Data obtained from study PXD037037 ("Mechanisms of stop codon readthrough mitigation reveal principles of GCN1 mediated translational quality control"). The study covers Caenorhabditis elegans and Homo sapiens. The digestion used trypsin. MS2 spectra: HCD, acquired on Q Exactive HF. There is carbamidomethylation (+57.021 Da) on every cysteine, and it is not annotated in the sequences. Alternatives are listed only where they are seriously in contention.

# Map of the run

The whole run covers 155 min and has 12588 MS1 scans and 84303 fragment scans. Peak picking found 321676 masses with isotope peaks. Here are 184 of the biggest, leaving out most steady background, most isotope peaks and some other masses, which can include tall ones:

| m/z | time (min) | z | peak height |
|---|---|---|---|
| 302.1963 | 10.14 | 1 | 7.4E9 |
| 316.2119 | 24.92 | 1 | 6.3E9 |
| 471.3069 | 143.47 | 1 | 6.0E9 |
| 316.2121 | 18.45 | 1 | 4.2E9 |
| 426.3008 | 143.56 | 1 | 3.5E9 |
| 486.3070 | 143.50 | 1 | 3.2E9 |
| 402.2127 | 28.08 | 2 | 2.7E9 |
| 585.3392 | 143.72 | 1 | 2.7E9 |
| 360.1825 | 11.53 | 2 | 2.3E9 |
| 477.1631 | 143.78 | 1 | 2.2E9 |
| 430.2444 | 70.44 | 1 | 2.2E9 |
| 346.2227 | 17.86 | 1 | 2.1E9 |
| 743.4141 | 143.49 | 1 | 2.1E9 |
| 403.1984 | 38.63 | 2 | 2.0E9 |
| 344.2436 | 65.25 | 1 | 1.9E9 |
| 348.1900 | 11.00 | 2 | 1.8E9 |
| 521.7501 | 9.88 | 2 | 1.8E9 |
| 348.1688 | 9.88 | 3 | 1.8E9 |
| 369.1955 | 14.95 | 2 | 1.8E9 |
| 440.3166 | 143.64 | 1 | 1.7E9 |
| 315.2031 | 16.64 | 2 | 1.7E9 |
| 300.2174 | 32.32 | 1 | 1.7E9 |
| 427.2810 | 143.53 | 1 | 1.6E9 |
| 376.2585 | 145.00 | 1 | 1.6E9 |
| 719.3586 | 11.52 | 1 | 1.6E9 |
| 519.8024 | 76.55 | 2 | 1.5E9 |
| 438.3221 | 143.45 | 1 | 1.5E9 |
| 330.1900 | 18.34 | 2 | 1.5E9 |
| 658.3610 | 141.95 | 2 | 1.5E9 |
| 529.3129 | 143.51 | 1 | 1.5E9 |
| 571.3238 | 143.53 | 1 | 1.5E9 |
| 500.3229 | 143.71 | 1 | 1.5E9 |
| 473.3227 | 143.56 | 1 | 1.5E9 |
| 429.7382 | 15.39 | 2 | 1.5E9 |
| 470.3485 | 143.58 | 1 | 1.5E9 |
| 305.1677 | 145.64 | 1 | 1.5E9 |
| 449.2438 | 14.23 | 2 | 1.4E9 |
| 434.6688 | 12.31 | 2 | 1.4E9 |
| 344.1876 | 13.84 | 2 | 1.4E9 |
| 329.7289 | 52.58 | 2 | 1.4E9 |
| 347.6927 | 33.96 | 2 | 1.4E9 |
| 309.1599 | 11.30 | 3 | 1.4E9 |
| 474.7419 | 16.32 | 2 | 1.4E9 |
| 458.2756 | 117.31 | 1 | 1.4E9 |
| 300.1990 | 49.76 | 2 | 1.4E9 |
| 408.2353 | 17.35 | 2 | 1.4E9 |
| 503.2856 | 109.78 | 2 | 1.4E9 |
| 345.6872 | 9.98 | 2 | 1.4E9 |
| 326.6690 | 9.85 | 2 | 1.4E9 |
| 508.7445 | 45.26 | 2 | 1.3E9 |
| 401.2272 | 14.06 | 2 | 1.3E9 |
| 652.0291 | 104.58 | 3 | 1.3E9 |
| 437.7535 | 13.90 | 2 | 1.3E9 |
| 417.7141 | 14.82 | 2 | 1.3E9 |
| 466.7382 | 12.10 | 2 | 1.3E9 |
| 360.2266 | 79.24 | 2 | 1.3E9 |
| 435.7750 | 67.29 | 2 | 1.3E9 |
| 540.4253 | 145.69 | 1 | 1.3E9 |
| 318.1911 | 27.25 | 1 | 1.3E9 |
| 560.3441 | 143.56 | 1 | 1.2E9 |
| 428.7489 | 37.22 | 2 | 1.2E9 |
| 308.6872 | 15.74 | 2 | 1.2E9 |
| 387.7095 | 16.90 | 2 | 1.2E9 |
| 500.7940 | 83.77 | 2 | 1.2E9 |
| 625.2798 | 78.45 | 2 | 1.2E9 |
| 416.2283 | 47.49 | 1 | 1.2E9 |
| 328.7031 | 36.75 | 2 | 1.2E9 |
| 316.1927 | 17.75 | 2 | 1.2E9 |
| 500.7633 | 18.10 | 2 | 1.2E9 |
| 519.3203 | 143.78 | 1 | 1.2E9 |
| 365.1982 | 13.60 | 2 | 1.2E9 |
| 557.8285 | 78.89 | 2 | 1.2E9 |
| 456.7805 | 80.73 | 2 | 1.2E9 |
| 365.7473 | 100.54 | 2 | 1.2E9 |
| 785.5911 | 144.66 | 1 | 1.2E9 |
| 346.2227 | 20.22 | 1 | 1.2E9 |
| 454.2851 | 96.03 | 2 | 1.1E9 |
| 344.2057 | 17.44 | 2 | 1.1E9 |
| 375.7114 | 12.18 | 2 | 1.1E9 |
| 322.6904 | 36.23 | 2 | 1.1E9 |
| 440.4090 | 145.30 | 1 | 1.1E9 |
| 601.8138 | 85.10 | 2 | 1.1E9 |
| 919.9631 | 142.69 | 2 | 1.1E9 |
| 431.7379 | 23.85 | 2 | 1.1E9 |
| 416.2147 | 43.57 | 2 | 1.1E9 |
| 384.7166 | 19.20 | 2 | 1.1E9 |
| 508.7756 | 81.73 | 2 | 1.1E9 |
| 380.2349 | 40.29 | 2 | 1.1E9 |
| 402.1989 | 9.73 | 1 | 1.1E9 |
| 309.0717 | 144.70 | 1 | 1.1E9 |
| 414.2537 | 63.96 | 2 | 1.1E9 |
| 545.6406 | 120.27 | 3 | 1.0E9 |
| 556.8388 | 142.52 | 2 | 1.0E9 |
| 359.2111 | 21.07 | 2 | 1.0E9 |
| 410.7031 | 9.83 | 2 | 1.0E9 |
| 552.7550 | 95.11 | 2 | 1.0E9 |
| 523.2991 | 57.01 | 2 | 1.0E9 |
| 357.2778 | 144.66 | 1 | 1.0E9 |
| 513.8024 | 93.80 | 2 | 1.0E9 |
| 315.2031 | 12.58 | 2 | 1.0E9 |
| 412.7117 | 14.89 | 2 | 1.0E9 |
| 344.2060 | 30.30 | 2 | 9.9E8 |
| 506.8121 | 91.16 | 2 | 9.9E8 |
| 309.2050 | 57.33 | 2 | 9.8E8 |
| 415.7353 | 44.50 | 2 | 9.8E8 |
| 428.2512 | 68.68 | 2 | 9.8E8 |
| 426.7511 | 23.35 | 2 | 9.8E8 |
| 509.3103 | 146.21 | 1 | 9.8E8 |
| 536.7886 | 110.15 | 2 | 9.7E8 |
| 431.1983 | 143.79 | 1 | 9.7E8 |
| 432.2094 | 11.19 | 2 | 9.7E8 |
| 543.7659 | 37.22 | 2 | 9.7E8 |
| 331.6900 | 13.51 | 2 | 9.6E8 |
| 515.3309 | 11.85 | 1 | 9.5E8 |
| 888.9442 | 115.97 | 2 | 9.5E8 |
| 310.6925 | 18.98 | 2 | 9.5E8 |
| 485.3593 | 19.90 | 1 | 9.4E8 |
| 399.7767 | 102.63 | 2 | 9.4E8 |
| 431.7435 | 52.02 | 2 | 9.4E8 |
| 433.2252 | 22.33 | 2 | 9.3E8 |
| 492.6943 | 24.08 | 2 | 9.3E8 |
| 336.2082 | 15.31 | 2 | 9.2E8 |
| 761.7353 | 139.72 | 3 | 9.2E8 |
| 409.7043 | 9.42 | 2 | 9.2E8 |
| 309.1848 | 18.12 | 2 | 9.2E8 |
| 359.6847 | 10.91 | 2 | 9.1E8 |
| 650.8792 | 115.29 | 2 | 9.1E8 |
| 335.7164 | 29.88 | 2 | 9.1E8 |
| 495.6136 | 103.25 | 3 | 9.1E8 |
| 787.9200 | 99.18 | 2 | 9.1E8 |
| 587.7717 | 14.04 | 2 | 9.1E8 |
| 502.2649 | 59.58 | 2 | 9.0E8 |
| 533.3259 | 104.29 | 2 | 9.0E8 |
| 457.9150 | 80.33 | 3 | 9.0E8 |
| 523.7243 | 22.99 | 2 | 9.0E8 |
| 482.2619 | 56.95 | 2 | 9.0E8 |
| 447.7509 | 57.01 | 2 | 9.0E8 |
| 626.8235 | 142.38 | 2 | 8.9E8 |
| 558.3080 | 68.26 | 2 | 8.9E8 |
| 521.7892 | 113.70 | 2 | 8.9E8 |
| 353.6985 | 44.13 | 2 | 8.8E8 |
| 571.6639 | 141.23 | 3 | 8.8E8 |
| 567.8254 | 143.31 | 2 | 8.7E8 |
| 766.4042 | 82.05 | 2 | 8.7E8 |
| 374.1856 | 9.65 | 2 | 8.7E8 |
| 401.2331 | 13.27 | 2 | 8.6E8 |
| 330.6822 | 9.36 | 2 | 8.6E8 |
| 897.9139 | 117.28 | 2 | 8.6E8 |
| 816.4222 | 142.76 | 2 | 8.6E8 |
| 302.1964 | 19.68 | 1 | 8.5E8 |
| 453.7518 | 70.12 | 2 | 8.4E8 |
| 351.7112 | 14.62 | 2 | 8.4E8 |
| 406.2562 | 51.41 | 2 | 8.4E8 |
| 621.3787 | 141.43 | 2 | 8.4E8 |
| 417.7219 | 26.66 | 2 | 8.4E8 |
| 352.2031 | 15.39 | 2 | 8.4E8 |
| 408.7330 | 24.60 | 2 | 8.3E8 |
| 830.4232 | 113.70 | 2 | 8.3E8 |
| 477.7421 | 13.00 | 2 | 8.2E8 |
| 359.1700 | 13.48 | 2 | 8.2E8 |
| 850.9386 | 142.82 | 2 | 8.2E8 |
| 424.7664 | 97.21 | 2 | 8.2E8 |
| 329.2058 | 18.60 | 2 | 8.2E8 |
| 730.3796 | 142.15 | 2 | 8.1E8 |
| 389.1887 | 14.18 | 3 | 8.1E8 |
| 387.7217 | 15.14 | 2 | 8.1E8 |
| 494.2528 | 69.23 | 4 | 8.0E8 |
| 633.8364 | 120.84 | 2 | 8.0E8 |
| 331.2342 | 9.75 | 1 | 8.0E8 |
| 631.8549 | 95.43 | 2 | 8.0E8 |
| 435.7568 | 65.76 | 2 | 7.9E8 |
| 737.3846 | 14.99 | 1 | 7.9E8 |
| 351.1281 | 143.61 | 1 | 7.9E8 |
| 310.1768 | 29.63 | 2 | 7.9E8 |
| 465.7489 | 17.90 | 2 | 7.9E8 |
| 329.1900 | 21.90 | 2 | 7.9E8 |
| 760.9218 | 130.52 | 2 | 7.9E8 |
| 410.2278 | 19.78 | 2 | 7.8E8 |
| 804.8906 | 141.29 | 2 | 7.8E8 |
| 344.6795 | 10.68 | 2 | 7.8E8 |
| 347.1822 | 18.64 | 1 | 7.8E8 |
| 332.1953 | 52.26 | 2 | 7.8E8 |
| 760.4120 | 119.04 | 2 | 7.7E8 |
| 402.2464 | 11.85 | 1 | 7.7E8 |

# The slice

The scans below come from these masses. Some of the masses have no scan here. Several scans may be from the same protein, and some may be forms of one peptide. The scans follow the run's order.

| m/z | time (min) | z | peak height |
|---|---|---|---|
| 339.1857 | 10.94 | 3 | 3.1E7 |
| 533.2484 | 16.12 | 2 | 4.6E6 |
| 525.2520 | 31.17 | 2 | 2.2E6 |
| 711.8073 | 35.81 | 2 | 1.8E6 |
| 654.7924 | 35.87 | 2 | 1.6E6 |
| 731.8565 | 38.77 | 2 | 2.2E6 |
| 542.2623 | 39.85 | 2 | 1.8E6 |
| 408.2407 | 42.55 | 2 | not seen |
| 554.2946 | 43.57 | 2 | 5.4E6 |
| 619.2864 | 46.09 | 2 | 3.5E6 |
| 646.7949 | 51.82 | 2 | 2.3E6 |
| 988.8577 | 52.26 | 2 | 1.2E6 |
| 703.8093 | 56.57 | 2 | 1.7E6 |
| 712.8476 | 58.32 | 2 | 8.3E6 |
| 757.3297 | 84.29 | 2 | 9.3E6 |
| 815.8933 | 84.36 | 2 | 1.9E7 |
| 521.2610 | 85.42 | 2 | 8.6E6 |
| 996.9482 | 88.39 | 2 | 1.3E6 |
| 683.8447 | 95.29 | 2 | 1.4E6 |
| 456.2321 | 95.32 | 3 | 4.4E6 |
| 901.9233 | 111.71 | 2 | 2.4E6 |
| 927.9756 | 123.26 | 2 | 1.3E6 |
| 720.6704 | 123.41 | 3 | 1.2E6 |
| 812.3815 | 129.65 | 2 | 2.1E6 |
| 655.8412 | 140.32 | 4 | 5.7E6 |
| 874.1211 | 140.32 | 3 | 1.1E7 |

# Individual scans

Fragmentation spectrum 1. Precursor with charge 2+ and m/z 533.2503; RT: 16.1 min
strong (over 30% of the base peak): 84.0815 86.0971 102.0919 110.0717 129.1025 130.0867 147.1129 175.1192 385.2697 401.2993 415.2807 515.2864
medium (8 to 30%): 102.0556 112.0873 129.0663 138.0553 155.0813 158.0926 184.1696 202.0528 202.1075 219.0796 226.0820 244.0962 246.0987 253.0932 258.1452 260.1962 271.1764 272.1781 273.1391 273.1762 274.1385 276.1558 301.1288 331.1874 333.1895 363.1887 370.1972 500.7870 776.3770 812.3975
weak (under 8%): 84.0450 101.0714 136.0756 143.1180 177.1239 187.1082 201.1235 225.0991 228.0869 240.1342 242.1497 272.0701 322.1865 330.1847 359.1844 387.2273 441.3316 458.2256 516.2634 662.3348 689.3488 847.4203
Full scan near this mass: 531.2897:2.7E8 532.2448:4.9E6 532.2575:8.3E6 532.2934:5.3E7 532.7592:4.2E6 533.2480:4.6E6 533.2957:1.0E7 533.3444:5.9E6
Putative peptide: AM(ox)NAAEVTDK (0.45); M(ox)ASAAAAEAEK (0.05); something unlisted (0.50)
More than one sequence is compatible with the scan.
Source protein: ADP-ribosylation factor 1-like 2 (arf-1, Q10943), if the peptide is right
Fragment ions (first sequence):
147.1129: y1
129.1025: y1-H2O
130.0867: y1-NH3
84.0815: K-NH3 immonium
102.0556: E immonium
219.0796: b2
363.1887: y3
155.0813: b2-CH4SO
662.3348: y6
84.0450: E-H2O immonium
847.4203: y8

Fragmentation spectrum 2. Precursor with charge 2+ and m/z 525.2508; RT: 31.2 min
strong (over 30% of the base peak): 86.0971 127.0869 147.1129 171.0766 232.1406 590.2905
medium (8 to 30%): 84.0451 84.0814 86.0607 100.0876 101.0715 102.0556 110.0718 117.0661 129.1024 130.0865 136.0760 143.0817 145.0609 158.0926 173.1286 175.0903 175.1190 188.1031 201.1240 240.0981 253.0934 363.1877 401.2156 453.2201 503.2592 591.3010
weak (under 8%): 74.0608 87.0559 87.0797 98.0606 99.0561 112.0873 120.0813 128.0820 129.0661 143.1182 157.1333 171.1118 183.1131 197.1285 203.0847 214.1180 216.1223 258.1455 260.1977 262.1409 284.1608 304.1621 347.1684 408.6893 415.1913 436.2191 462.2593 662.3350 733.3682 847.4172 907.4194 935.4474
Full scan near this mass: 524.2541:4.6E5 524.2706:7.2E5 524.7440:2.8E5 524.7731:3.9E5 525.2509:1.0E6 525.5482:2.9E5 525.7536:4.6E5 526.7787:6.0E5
Putative peptide: AMNAAEVTDK (0.99)
Source protein: ADP-ribosylation factor 1-like 2 (arf-1, Q10943)
Fragment ions:
147.1129: y1
129.1024: y1-H2O
175.0903: a2
84.0814: K-NH3 immonium
130.0865: y1-NH3
84.0451: E-H2O immonium
102.0556: E immonium
363.1877: y3
591.3010: y5
203.0847: b2
847.4172: y8
87.0559: N immonium
662.3350: y6
74.0608: T immonium
733.3682: y7
462.2593: y4
262.1409: y2

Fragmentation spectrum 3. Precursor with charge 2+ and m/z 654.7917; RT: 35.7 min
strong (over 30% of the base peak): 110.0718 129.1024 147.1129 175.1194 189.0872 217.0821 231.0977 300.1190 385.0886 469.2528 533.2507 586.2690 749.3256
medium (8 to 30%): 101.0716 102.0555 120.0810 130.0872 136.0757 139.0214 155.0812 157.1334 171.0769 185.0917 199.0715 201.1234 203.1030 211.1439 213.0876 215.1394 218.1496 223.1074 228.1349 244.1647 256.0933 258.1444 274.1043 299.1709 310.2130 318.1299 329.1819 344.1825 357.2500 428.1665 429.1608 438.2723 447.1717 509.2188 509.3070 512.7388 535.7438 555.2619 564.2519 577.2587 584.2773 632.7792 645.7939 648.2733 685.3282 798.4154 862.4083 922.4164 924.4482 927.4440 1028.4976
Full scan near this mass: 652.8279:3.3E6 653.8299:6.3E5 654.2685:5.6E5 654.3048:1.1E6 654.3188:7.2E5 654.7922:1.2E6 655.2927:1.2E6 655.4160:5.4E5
Putative peptide: SETELTDPNM(ox)R (0.99)
Source protein: 26S proteasome non-ATPase regulatory subunit 2 (rpn-1, Q9GZH5)
Fragment ions:
533.2507: y4
469.2528: y4-CH4SO
217.0821: b2
189.0872: a2
175.1194: y1
749.3256: y6
300.1190: b3-H2O
798.4154: y7-CH4SO
429.1608: b4-H2O
862.4083: y7
318.1299: b3
685.3282: y6-CH4SO
102.0555: E immonium
648.2733: y5
1028.4976: y9-CH4SO
447.1717: b4
584.2773: y5-CH4SO
199.0715: b2-H2O
344.1825: TEL internal

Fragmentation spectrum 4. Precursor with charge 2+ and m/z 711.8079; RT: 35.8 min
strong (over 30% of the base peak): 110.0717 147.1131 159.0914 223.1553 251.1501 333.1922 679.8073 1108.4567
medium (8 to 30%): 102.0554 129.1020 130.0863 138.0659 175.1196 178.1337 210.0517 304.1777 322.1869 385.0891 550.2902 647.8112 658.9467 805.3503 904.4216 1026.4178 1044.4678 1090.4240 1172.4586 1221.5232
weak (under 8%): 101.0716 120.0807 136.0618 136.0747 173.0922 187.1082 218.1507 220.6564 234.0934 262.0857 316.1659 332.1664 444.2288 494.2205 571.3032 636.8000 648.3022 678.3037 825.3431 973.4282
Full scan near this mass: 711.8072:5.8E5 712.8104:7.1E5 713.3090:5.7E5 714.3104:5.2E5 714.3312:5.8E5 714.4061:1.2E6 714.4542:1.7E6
Putative peptide: HLAM(ox)EM(ox)SEEWK (0.99)
Source protein: 26S proteasome non-ATPase regulatory subunit 2 (rpn-1, Q9GZH5)
Fragment ions:
251.1501: b2
223.1553: a2
110.0717: H immonium
159.0914: W immonium
333.1922: y2
679.8073: prec-CH4SO++
1108.4567: y9-CH4SO
147.1131: y1
129.1020: y1-H2O
1026.4178: b9-CH4SO
130.0863: y1-NH3
304.1777: b3-H2O
1172.4586: y9
1090.4240: b9
322.1869: b3
102.0554: E immonium
316.1659: y2-NH3
825.3431: y6
332.1664: LAM(ox) internal
678.3037: y5

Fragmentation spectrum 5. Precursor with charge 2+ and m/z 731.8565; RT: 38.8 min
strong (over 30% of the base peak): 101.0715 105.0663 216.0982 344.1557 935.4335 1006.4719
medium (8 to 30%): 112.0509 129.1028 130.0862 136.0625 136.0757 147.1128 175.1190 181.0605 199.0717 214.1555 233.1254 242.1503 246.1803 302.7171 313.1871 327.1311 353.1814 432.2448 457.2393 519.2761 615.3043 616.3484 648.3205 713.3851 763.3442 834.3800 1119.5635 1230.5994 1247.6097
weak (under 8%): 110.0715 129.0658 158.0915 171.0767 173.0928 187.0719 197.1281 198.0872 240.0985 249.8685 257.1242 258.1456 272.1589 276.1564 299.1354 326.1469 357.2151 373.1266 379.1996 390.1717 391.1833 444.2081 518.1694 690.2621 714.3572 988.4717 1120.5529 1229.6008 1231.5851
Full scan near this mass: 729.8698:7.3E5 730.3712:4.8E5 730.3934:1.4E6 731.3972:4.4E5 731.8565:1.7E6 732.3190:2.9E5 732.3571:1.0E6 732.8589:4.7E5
Putative peptide: SQQLATADESGEVK (0.99)
Source protein: WD repeat-containing protein 55 (3E324, G5EEZ4)
Fragment ions:
216.0982: b2
1006.4719: y10
344.1557: b3
935.4335: y9
101.0715: Q immonium
1119.5635: y11
147.1128: y1
834.3800: y8
129.1028: y1-H2O
648.3205: y6
246.1803: y2
763.3442: y7
242.1503: QL internal
519.2761: y5
327.1311: b3-NH3
199.0717: b2-NH3
1247.6097: y12
214.1555: QL-CO internal
457.2393: b4
615.3043: y12-H2O++
432.2448: y4
130.0862: y1-NH3
1230.5994: y12-NH3
313.1871: QLA internal
357.2151: y3-H2O
257.1242: QQ internal
198.0872: b2-H2O
1229.6008: y12-H2O
173.0928: AT internal
326.1469: b3-H2O
187.0719: AD internal

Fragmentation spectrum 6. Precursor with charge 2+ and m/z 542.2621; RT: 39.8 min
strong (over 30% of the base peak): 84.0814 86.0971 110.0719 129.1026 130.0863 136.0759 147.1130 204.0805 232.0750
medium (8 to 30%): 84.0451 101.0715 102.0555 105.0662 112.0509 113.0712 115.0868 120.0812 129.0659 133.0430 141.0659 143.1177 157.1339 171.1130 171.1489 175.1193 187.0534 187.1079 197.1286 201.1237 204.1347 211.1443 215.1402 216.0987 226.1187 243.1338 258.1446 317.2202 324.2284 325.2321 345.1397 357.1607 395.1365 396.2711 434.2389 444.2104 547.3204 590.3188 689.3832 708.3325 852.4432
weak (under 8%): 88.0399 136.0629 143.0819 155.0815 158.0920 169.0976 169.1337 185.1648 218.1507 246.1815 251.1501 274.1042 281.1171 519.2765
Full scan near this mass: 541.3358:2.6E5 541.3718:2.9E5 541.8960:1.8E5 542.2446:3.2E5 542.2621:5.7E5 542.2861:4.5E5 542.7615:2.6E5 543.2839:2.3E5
Putative peptide: CAYVASDAVK (0.99)
Source protein: Malate dehydrogenase, mitochondrial (mdh-2, O02640)
Fragment ions:
147.1130: y1
204.0805: a2
129.1026: y1-H2O
136.0759: Y immonium
84.0814: K-NH3 immonium
130.0863: y1-NH3
232.0750: b2
133.0430: a1
590.3188: y6
395.1365: b3
689.3832: y7
852.4432: y8
345.1397: ASDA internal
258.1446: VAS internal
317.2202: y3
246.1815: y2
519.2765: y5
274.1042: ASD internal
88.0399: D immonium

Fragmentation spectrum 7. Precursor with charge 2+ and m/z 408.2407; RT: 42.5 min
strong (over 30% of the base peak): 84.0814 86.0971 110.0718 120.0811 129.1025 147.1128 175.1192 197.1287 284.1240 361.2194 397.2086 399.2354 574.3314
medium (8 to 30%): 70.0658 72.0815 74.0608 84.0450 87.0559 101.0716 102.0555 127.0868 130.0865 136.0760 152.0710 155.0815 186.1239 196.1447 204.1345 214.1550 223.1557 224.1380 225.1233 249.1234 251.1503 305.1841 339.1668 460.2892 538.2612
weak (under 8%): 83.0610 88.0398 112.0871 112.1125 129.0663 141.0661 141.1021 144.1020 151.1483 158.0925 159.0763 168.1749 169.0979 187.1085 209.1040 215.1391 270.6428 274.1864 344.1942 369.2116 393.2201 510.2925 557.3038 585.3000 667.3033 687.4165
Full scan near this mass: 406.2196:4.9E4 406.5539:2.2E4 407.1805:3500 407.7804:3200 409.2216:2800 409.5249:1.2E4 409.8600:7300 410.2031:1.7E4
Putative peptide: QLNVSVR (0.99)
Source protein: 26S proteasome non-ATPase regulatory subunit 2 (rpn-1, Q9GZH5)
Fragment ions:
86.0971: L/I immonium
175.1192: y1
361.2194: y3
574.3314: y5
399.2354: prec-H2O++
87.0559: N immonium
72.0815: V immonium
84.0450: Q-NH3 immonium
214.1550: a2
339.1668: b3-NH3
460.2892: y4
225.1233: b2-NH3
101.0716: a1
224.1380: b2-H2O
557.3038: y5-NH3
158.0925: y1-NH3
274.1864: y2
344.1942: y3-NH3
112.0871: R-NH3 immonium
687.4165: y6

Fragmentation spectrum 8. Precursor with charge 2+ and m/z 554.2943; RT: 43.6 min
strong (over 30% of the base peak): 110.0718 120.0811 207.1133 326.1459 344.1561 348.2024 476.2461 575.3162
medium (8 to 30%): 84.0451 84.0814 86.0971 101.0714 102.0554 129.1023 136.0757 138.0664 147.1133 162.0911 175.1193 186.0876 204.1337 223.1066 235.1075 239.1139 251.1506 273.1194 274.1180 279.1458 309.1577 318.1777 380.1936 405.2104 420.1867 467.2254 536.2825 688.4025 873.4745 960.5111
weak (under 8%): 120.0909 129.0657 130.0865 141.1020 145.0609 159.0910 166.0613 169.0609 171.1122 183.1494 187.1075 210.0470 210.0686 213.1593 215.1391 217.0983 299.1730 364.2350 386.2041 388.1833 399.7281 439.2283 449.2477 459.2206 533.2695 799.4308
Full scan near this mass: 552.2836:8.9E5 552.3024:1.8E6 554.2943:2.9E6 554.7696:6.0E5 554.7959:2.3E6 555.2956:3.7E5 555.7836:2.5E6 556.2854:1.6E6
Putative peptide: FSGQIVASNGK (0.99)
Source protein: Secreted protein (CELE_ZK856.7, Q23642)
Fragment ions:
120.0811: F immonium
207.1133: a2
476.2461: y5
575.3162: y6
235.1075: b2
186.0876: GQ internal
405.2104: y4
86.0971: L/I immonium
101.0714: Q immonium
129.1023: y1-H2O
688.4025: y7
147.1133: y1
273.1194: SGQ internal
84.0814: K-NH3 immonium
318.1777: y3
204.1337: y2
873.4745: y9
960.5111: y10
420.1867: b4
274.1180: b3-H2O
84.0451: Q-NH3 immonium
130.0865: y1-NH3
399.7281: y8-H2O++
388.1833: y4-NH3
171.1122: VA internal
386.2041: SGQI internal
145.0609: SG internal
213.1593: IV internal
187.1075: y2-NH3
299.1730: GQI internal
217.0983: b2-H2O
459.2206: y5-NH3
799.4308: y8-NH3
533.2695: b5

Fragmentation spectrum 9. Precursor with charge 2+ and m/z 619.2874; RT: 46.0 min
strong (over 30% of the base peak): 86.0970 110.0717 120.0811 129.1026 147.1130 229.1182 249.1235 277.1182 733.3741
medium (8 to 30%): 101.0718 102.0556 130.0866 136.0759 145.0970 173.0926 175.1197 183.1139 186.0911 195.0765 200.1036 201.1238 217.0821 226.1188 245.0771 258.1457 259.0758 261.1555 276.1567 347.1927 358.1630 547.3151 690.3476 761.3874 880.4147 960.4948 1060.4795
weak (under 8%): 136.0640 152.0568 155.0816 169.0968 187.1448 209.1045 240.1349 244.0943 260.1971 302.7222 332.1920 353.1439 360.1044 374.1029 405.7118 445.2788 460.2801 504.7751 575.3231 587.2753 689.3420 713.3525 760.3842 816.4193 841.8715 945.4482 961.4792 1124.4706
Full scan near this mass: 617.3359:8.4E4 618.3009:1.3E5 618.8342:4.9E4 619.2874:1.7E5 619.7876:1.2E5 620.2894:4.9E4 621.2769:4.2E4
Putative peptide: LDEM(ox)DASLAEK (0.99)
Source protein: ABC transporter domain-containing protein (abcf-2, G5EFG4)
Fragment ions:
86.0970: L/I immonium
147.1130: y1
129.1026: y1-H2O
229.1182: b2
733.3741: y7
201.1238: a2
130.0866: y1-NH3
347.1927: y3
102.0556: E immonium
547.3151: y5
1060.4795: y10-CH4SO
358.1630: b3
258.1457: y2-H2O
276.1567: y2
880.4147: y8
460.2801: y4
1124.4706: y10

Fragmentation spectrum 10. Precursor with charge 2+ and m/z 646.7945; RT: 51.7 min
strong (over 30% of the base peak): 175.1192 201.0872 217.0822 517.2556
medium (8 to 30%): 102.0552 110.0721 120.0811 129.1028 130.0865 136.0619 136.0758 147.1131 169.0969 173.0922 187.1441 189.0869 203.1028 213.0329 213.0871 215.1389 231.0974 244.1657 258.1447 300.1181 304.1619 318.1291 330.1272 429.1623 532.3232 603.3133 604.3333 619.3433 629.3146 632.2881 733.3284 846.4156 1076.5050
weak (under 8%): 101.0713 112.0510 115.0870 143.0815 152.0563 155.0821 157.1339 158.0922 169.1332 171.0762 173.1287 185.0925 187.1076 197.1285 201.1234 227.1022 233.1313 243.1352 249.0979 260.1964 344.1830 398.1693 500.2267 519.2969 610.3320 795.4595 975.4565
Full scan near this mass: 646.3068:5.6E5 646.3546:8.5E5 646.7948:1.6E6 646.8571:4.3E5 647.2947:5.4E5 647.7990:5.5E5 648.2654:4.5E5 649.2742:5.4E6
Compared with scan 3, this peptide measures about 15.99 Da lighter. Shared peaks include scan 3's b2, b3 and y1. Moved by the same mass: scan 3's y4 to 517.2556, y5 to 632.2881, y6 to 733.3284, y7 to 846.4156.
Putative peptide: SETELTDPNMR (0.99)
Source protein: 26S proteasome non-ATPase regulatory subunit 2 (rpn-1, Q9GZH5)
Fragment ions:
517.2556: y4
175.1192: y1
217.0822: b2
733.3284: y6
846.4156: y7
189.0869: a2
102.0552: E immonium
300.1181: b3-H2O
1076.5050: y9
632.2881: y5
318.1291: b3
429.1623: b4-H2O
500.2267: y4-NH3
344.1830: TEL internal
975.4565: y8
158.0922: y1-NH3

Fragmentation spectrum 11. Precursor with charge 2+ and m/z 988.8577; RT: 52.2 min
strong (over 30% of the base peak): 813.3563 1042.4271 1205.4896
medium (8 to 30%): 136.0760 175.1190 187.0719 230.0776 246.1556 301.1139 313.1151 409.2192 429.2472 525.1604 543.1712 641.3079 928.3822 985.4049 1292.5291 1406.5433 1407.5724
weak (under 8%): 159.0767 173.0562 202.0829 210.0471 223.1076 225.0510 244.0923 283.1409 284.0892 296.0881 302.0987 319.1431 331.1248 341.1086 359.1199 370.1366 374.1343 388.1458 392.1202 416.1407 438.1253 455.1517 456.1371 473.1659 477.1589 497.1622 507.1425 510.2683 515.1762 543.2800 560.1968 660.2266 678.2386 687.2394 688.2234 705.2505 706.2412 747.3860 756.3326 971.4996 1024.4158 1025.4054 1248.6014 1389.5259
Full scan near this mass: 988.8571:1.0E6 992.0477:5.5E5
Putative peptide: unknown

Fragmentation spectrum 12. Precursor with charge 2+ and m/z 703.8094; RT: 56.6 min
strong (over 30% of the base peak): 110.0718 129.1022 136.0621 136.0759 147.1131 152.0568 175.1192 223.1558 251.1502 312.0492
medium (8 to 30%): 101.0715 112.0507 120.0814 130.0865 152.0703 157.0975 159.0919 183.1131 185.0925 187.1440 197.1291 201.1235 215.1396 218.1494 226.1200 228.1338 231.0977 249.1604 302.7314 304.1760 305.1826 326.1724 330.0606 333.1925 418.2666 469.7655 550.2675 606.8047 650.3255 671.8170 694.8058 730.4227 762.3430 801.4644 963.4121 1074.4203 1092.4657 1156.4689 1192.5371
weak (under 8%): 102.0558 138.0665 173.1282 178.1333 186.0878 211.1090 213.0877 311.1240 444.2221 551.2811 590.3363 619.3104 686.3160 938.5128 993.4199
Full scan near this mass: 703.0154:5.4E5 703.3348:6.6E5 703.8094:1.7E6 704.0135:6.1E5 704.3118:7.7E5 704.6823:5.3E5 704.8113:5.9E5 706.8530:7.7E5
Against scan 4, this peptide measures about 16.00 Da lighter. The peaks in common include that scan's b2, y1 and y2. Shifted by that mass: scan 4's b9 to 1074.4203, y9 to 1156.4689.
Putative peptide: HLAM(ox)EMSEEWK (0.50); HLAMEM(ox)SEEWK (0.35)
Too few site-determining ions to place the modification firmly.
Source protein: 26S proteasome non-ATPase regulatory subunit 2 (rpn-1, Q9GZH5)
Fragment ions (first sequence):
110.0718: H immonium
223.1558: a2
251.1502: b2
147.1131: y1
129.1022: y1-H2O
130.0865: y1-NH3
1092.4657: y9-CH4SO
159.0919: W immonium
333.1925: y2
1156.4689: y9
304.1760: b3-H2O
1074.4203: b9
694.8058: prec-H2O++
102.0558: E immonium
444.2221: y3-H2O

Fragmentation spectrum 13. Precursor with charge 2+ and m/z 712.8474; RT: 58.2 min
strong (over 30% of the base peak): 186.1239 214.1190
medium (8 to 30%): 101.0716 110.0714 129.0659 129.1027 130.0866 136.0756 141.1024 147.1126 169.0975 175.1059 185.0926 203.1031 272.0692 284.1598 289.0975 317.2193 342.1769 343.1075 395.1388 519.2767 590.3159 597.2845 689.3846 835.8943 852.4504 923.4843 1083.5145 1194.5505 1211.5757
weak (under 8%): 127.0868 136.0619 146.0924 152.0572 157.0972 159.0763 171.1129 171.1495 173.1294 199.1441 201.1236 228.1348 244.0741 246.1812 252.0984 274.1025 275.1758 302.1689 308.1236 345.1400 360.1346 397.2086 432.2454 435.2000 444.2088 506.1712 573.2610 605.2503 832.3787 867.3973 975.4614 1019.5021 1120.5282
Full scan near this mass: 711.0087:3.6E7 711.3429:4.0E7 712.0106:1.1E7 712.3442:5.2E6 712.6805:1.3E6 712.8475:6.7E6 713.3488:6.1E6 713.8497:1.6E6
Against scan 6, the neutral mass is about 341.17 Da heavier. The peaks in common include scan 6's y1, y2, y3, y5, y6, y7 and y8.
Putative peptide: NVQCAYVASDAVK (0.99)
Source protein: Malate dehydrogenase, mitochondrial (mdh-2, O02640)
Fragment ions:
186.1239: a2
214.1190: b2
590.3159: y6
101.0716: Q immonium
130.0866: y1-NH3
852.4504: y8
147.1126: y1
689.3846: y7
1083.5145: y10
923.4843: y9
597.2845: y11-H2O++
342.1769: b3
136.0756: Y immonium
519.2767: y5
129.1027: y1-H2O
317.2193: y3
289.0975: QC internal
1211.5757: y11
1194.5505: y11-NH3
395.1388: CAY internal
345.1400: ASDA internal
246.1812: y2
360.1346: QCA internal
228.1348: VQ internal
432.2454: y4
274.1025: ASD internal
171.1129: VA internal
159.0763: AS internal

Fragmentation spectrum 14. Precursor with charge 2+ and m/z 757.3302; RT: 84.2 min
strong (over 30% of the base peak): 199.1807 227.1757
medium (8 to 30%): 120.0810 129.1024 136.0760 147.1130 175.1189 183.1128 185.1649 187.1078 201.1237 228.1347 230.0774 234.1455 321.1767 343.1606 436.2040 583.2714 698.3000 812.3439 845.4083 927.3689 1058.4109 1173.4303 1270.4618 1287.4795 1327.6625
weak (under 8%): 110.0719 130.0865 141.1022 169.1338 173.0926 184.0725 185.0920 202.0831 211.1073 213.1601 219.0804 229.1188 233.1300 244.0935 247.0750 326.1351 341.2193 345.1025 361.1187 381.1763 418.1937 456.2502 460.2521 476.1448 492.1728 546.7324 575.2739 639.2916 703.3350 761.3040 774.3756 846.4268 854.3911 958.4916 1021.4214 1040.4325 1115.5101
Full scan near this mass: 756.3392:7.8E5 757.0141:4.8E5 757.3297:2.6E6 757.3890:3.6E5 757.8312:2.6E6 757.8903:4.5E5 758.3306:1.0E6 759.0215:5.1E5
Putative peptide: LLNDMDNDFDSSK (0.99)
Source protein: BET1 homolog (nbet-1, G5EEU1)
Fragment ions:
199.1807: a2
227.1757: b2
927.3689: y8
1287.4795: y11
321.1767: y3
583.2714: y5
230.0774: ND internal
1058.4109: y9
812.3439: y7
436.2040: y4
1173.4303: y10
129.1024: y1-H2O
147.1130: y1
343.1606: LND internal
698.3000: y6
234.1455: y2
120.0810: F immonium
1270.4618: y11-NH3
228.1347: LN internal
476.1448: NDMD internal
202.0831: ND-CO internal
130.0865: y1-NH3
361.1187: NDM internal
456.2502: b4
341.2193: b3
219.0804: DM-CO internal
345.1025: DND internal
247.0750: DM internal
418.1937: y4-H2O
492.1728: DNDF internal
Probably mixed in: ADRDESSPYAAM(ox)LAAQDVADR/3 at m/z 756.68, with y1 175.1189, y4 460.2521, y6 703.3350, b7 761.3040, y7 774.3756, y8 845.4083, y9 958.4916, b9 1021.4214

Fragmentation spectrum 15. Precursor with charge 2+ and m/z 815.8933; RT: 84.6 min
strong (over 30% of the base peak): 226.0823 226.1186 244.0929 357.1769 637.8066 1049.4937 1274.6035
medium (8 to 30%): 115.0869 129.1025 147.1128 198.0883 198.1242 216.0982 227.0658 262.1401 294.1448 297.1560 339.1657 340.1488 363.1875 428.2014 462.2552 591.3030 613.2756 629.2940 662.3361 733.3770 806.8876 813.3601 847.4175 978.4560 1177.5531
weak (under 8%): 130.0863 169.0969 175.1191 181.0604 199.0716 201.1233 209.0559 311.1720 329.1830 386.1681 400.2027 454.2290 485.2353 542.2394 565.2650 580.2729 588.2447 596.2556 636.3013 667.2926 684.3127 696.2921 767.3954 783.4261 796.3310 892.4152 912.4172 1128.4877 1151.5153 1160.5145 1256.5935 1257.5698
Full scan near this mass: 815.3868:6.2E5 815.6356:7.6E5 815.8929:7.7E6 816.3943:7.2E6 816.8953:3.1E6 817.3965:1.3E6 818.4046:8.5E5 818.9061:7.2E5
Against scan 2, the neutral mass is about 581.28 Da heavier. Recurring here: that scan's y1, y2, y3, y4, y5, y6, y7 and y8.
Putative peptide: QDLPQAMNAAEVTDK (0.99)
Source protein: ADP-ribosylation factor 1-like 2 (arf-1, Q10943)
Fragment ions:
244.0929: b2
1274.6035: y12
357.1769: b3
226.1186: PQ internal
1049.4937: y10
637.8066: y12++
226.0823: b2-H2O
363.1875: y3
297.1560: PQA internal
978.4560: y9
847.4175: y8
339.1657: b3-H2O
227.0658: b2-NH3
462.2552: y4
147.1128: y1
662.3361: y6
340.1488: b3-NH3
262.1401: y2
216.0982: a2
733.3770: y7
629.2940: y12-NH3++
129.1025: y1-H2O
591.3030: y5
806.8876: prec-H2O++
1177.5531: y11
198.1242: PQ-CO internal
613.2756: PQAMNA internal
130.0863: y1-NH3
542.2394: PQAMN internal
580.2729: y11-H2O++
454.2290: b4
1257.5698: y12-NH3
636.3013: b6-NH3
386.1681: NAAE internal
1256.5935: y12-H2O
565.2650: b5-NH3
1151.5153: b11-H2O
329.1830: a3
201.1233: VT internal

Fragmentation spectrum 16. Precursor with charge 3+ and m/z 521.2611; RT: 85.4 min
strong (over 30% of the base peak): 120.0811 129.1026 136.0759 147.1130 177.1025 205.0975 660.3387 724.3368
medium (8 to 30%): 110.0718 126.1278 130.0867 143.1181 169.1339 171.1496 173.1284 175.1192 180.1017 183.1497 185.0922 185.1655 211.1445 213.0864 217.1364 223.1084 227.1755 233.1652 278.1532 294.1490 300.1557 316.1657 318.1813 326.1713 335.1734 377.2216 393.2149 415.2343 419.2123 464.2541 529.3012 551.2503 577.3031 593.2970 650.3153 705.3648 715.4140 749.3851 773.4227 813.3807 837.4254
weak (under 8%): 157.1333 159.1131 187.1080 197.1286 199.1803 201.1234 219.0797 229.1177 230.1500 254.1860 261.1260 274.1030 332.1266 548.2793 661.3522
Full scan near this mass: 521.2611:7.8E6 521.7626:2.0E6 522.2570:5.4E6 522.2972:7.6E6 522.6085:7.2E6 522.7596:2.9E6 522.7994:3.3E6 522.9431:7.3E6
Putative peptide: QYHLDGVVVSEGMK (0.75); something unlisted (0.25)
Source protein: MYND-type domain-containing protein (bra-2, O01918), if the peptide is right
Fragment ions:
136.0759: Y immonium
147.1130: y1
129.1026: y1-H2O
130.0867: y1-NH3
110.0718: H immonium
551.2503: y5
650.3153: y6
278.1532: y2
335.1734: y3
813.3807: b7
749.3851: y7
261.1260: y2-NH3

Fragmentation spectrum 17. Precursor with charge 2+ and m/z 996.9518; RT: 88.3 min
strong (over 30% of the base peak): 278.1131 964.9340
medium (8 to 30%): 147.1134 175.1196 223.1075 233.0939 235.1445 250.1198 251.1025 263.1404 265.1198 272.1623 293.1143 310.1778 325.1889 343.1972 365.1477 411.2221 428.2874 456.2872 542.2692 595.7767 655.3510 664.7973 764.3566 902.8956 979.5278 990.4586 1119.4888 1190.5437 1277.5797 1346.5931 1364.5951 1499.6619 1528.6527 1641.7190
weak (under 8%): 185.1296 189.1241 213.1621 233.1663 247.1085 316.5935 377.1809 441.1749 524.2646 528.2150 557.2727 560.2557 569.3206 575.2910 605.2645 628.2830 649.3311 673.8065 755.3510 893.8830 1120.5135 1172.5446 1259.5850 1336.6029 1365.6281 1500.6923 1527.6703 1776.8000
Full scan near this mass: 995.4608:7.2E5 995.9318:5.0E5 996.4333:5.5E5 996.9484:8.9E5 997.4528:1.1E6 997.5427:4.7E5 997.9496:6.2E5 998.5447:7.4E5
Putative peptide: EYISRDPEEASSYNYVA (0.99)
Source protein: Cullin-4 (cul-4, Q17392)
Fragment ions:
1119.4888: b9
764.3566: b6
1190.5437: b10
293.1143: b2
265.1198: a2
1641.7190: b14
1277.5797: b11
990.4586: b8
1346.5931: b12-H2O
902.8956: b15++
1364.5951: b12
595.7767: b10++
365.1477: SYN internal
560.2557: b9++
673.8065: b12-H2O++
1172.5446: b10-H2O
528.2150: SYNY internal
1336.6029: a12
1527.6703: b13
189.1241: y2
893.8830: b15-H2O++
649.3311: b5
1500.6923: y13
1259.5850: b11-H2O

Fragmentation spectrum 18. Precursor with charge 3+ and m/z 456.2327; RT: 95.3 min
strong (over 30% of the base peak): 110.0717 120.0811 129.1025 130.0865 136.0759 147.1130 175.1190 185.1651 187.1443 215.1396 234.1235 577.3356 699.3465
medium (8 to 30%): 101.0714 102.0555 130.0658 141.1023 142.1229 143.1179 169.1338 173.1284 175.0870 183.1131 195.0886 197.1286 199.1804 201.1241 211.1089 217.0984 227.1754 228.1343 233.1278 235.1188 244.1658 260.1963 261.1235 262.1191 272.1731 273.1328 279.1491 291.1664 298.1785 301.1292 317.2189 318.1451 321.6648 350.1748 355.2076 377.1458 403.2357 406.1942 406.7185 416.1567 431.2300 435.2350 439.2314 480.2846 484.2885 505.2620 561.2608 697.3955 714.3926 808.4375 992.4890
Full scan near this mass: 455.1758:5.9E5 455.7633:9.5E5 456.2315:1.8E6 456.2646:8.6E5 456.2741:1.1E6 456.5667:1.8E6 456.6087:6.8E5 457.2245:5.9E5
Putative peptide: INFDYHPYGIK (0.99)
Source protein: GILT-like protein ZK669.3 (ZK669.3, Q23570)
Fragment ions:
110.0717: H immonium
120.0811: F immonium
577.3356: y5
147.1130: y1
129.1025: y1-H2O
136.0759: Y immonium
130.0865: y1-NH3
318.1451: PYG internal
317.2189: y3
480.2846: y4
228.1343: b2
992.4890: y8
431.2300: PYGI internal
714.3926: y6
377.1458: NFD internal
416.1567: DYH internal
260.1963: y2
211.1089: b2-NH3
439.2314: y7++

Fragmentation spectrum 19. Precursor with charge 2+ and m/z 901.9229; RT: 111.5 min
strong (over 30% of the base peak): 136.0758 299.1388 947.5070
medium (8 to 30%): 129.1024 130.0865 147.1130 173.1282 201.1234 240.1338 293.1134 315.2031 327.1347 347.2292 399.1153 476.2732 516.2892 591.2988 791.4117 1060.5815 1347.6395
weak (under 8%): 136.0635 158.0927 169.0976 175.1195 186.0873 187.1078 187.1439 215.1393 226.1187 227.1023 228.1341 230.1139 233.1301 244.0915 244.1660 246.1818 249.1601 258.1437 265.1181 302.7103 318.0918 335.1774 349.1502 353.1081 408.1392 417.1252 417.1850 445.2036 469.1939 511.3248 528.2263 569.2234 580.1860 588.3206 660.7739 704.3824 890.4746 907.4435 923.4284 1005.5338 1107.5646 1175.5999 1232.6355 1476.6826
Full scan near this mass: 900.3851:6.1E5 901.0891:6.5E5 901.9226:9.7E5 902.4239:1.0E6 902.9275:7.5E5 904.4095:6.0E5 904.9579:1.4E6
Putative peptide: YYEDGDIGVSLDETVK (0.99)
Source protein: Glycine cleavage system P protein (gldc-1, Q21962)
Fragment ions:
136.0758: Y immonium
299.1388: a2
947.5070: y9
327.1347: b2
791.4117: y7
147.1130: y1
129.1024: y1-H2O
293.1134: YE internal
201.1234: SL internal
130.0865: y1-NH3
476.2732: y4
1347.6395: y13
1060.5815: y10
173.1282: SL-CO internal
591.2988: y5
347.2292: y3
1476.6826: y14
417.1252: EDGD internal
187.1078: VS internal
265.1181: YE-CO internal
890.4746: y8
588.3206: y11++
1232.6355: y12
246.1818: y2
704.3824: y6
169.0976: VS-H2O internal
408.1392: YED internal
1175.5999: y11

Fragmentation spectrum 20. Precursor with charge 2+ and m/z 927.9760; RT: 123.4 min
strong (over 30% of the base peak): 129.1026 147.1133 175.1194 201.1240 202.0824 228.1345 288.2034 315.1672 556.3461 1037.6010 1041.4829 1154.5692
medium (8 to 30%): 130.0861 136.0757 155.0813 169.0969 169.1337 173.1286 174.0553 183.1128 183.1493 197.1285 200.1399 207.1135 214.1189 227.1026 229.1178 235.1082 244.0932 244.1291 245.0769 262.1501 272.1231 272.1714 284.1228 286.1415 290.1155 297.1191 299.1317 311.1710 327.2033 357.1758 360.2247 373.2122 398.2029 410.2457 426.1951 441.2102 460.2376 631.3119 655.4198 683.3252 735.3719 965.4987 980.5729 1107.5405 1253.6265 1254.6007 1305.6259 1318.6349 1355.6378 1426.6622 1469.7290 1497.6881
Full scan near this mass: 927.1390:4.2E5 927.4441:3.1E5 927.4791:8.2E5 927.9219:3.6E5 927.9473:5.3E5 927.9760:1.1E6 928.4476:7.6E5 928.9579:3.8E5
Putative peptide: SNLLATSSDGTLGAYDLR with an M+1 precursor (0.85); something unlisted (0.15)
Source protein: WD repeat-containing protein 55 (3E324, G5EEZ4)
Fragment ions:
202.0824: b2
288.2034: y2
175.1194: y1
315.1672: b3
136.0757: Y immonium
1355.6378: y13
1254.6007: y12
965.4987: y9
410.2457: b4-H2O

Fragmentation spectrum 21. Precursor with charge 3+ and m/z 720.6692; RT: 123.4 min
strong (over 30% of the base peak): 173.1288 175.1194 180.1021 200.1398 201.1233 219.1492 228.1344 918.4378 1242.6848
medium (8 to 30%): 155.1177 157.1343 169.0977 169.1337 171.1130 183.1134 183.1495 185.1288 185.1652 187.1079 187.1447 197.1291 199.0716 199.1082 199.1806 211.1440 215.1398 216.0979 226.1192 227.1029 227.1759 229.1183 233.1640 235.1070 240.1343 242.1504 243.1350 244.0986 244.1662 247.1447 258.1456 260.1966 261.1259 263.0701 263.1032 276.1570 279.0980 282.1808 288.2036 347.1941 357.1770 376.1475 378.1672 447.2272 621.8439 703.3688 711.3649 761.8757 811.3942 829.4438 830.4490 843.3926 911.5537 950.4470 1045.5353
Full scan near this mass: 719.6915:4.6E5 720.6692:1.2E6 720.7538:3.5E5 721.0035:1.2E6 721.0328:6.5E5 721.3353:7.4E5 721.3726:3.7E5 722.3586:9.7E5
Putative peptide: LM(ox)DVYERLDEM(ox)DASLAEK (0.90)
Source protein: ABC transporter domain-containing protein (abcf-2, G5EFG4)
Fragment ions:
918.4378: y16-CH4SO++
197.1291: b2-CH4SO
950.4470: y16++
843.3926: y14++
258.1456: y2-H2O
811.3942: y14-CH4SO++
347.1941: y3
376.1475: b3
276.1570: y2
261.1259: b2

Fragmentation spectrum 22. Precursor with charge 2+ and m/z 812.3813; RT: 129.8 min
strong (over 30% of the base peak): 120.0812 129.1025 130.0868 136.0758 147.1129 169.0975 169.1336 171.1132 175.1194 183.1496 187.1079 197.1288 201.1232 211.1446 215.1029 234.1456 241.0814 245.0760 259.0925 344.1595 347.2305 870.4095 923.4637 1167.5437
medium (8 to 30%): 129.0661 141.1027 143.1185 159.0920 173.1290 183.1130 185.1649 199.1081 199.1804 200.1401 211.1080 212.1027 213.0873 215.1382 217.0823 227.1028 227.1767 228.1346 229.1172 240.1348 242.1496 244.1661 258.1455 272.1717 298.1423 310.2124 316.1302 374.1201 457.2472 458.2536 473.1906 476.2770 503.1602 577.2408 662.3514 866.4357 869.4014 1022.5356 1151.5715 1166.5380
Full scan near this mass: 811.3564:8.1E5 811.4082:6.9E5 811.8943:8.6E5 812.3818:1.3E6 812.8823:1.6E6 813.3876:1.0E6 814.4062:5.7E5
Putative peptide: VDEEEVGGFWELSK (0.99)
Source protein: Rab5-interacting protein (CELE_F44E7.9, O16254)
Fragment ions:
120.0812: F immonium
147.1129: y1
923.4637: y8
215.1029: b2
129.1025: y1-H2O
130.0868: y1-NH3
234.1456: y2
187.1079: a2
347.2305: y3
159.0920: W immonium
1022.5356: y9
374.1201: DEE internal
503.1602: DEEE internal
662.3514: y5
476.2770: y4
458.2536: y4-H2O
1151.5715: y10
866.4357: y7
473.1906: b4

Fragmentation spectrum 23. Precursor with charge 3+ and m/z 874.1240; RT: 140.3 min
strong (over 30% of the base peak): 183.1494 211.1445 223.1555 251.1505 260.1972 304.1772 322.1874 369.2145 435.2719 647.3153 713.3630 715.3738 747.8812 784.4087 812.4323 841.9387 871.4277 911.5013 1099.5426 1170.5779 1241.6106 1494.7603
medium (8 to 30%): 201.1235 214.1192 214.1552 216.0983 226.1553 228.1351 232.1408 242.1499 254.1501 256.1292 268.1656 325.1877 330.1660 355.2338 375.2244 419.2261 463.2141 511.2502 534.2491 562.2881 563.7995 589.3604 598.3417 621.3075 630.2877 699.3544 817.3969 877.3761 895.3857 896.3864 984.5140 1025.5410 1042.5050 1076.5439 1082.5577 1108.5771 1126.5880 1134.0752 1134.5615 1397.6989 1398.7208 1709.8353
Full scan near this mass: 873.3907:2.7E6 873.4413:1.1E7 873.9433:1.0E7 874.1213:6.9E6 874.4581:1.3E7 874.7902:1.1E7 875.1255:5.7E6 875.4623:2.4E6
Putative peptide: HLALYDVVNTPGVAADLSHIDSNAK (0.90)
Source protein: Malate dehydrogenase, mitochondrial (mdh-2, O02640)
Fragment ions:
251.1505: b2
812.4323: b7
1494.7603: y15
713.3630: b6
223.1555: a2
1241.6106: y12
911.5013: b8
747.8812: y15++
322.1874: b3
435.2719: b4
1170.5779: y11
1099.5426: y10
871.4277: y8
304.1772: b3-H2O
534.2491: y5
1126.5880: b10
254.1501: PGV internal
1025.5410: b9
984.5140: y9
419.2261: y4
325.1877: PGVA internal
242.1499: VAA internal
216.0983: NT internal
1397.6989: y14
511.2502: PGVAAD internal
621.3075: y12++
563.7995: b10++
256.1292: TPG internal
598.3417: b5
228.1351: GVA internal
1709.8353: y17
214.1192: VN internal
201.1235: y2-NH3
699.3544: y14++
1108.5771: b10-H2O

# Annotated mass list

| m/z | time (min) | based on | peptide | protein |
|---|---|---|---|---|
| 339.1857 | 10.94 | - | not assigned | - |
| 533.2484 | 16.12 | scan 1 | AM(ox)NAAEVTDK (only a guess) | arf-1, if the peptide is right |
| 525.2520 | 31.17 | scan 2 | AMNAAEVTDK | arf-1 |
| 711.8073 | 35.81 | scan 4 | HLAM(ox)EM(ox)SEEWK | rpn-1 |
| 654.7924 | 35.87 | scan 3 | SETELTDPNM(ox)R | rpn-1 |
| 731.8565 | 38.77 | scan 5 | SQQLATADESGEVK | 3E324 |
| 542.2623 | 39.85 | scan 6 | CAYVASDAVK | mdh-2 |
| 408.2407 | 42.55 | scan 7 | QLNVSVR | rpn-1 |
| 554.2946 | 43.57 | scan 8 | FSGQIVASNGK | Secreted protein (Q23642) |
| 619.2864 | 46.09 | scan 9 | LDEM(ox)DASLAEK | abcf-2 |
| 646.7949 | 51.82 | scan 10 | SETELTDPNMR | rpn-1 |
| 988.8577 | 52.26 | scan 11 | not assigned | - |
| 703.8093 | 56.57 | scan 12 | HLAM(ox)EMSEEWK (site uncertain) | rpn-1 |
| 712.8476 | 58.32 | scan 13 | NVQCAYVASDAVK | mdh-2 |
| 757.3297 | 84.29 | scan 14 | LLNDMDNDFDSSK | nbet-1 |
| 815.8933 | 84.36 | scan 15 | QDLPQAMNAAEVTDK | arf-1 |
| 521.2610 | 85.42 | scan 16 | QYHLDGVVVSEGMK (uncertain) | bra-2, if the peptide is right |
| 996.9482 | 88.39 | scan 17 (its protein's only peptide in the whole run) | EYISRDPEEASSYNYVA | cul-4 (rests on one peptide) |
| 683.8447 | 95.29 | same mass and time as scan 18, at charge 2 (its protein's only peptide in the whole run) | INFDYHPYGIK | ZK669.3 (rests on one peptide) |
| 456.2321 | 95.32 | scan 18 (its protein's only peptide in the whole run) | INFDYHPYGIK | ZK669.3 (rests on one peptide) |
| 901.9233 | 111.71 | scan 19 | YYEDGDIGVSLDETVK | gldc-1 |
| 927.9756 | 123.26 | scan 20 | SNLLATSSDGTLGAYDLR with an M+1 precursor | 3E324 |
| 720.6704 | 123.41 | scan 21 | LM(ox)DVYERLDEM(ox)DASLAEK | abcf-2 |
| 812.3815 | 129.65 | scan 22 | VDEEEVGGFWELSK | Rab5-interacting protein (O16254) |
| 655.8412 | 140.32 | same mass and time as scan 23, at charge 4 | HLALYDVVNTPGVAADLSHIDSNAK | mdh-2 |
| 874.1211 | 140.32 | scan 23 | HLALYDVVNTPGVAADLSHIDSNAK | mdh-2 |

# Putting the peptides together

- Scans 2 and 15: 2 peptides of ADP-ribosylation factor 1-like 2 (arf-1, Q10943). These scans cover residues 128-142 of its 181 residues. Scan 1 may belong here too.
- Scans 3, 4, 7, 10 and 12: 3 peptides of 26S proteasome non-ATPase regulatory subunit 2 (rpn-1, Q9GZH5). These scans cover residues 149-159, 544-554 and 905-911 of its 981 residues.
- Scans 5 and 20: 2 peptides of WD repeat-containing protein 55 (3E324, G5EEZ4). These scans cover residues 110-123 and 157-174 of its 383 residues.
- Scans 6, 13 and 23: 3 peptides of Malate dehydrogenase, mitochondrial (mdh-2, O02640). These scans cover residues 56-80 and 275-287 of its 341 residues.
- Scans 9 and 21: 2 peptides of ABC transporter domain-containing protein (abcf-2, G5EFG4). These scans cover residues 187-204 of its 622 residues.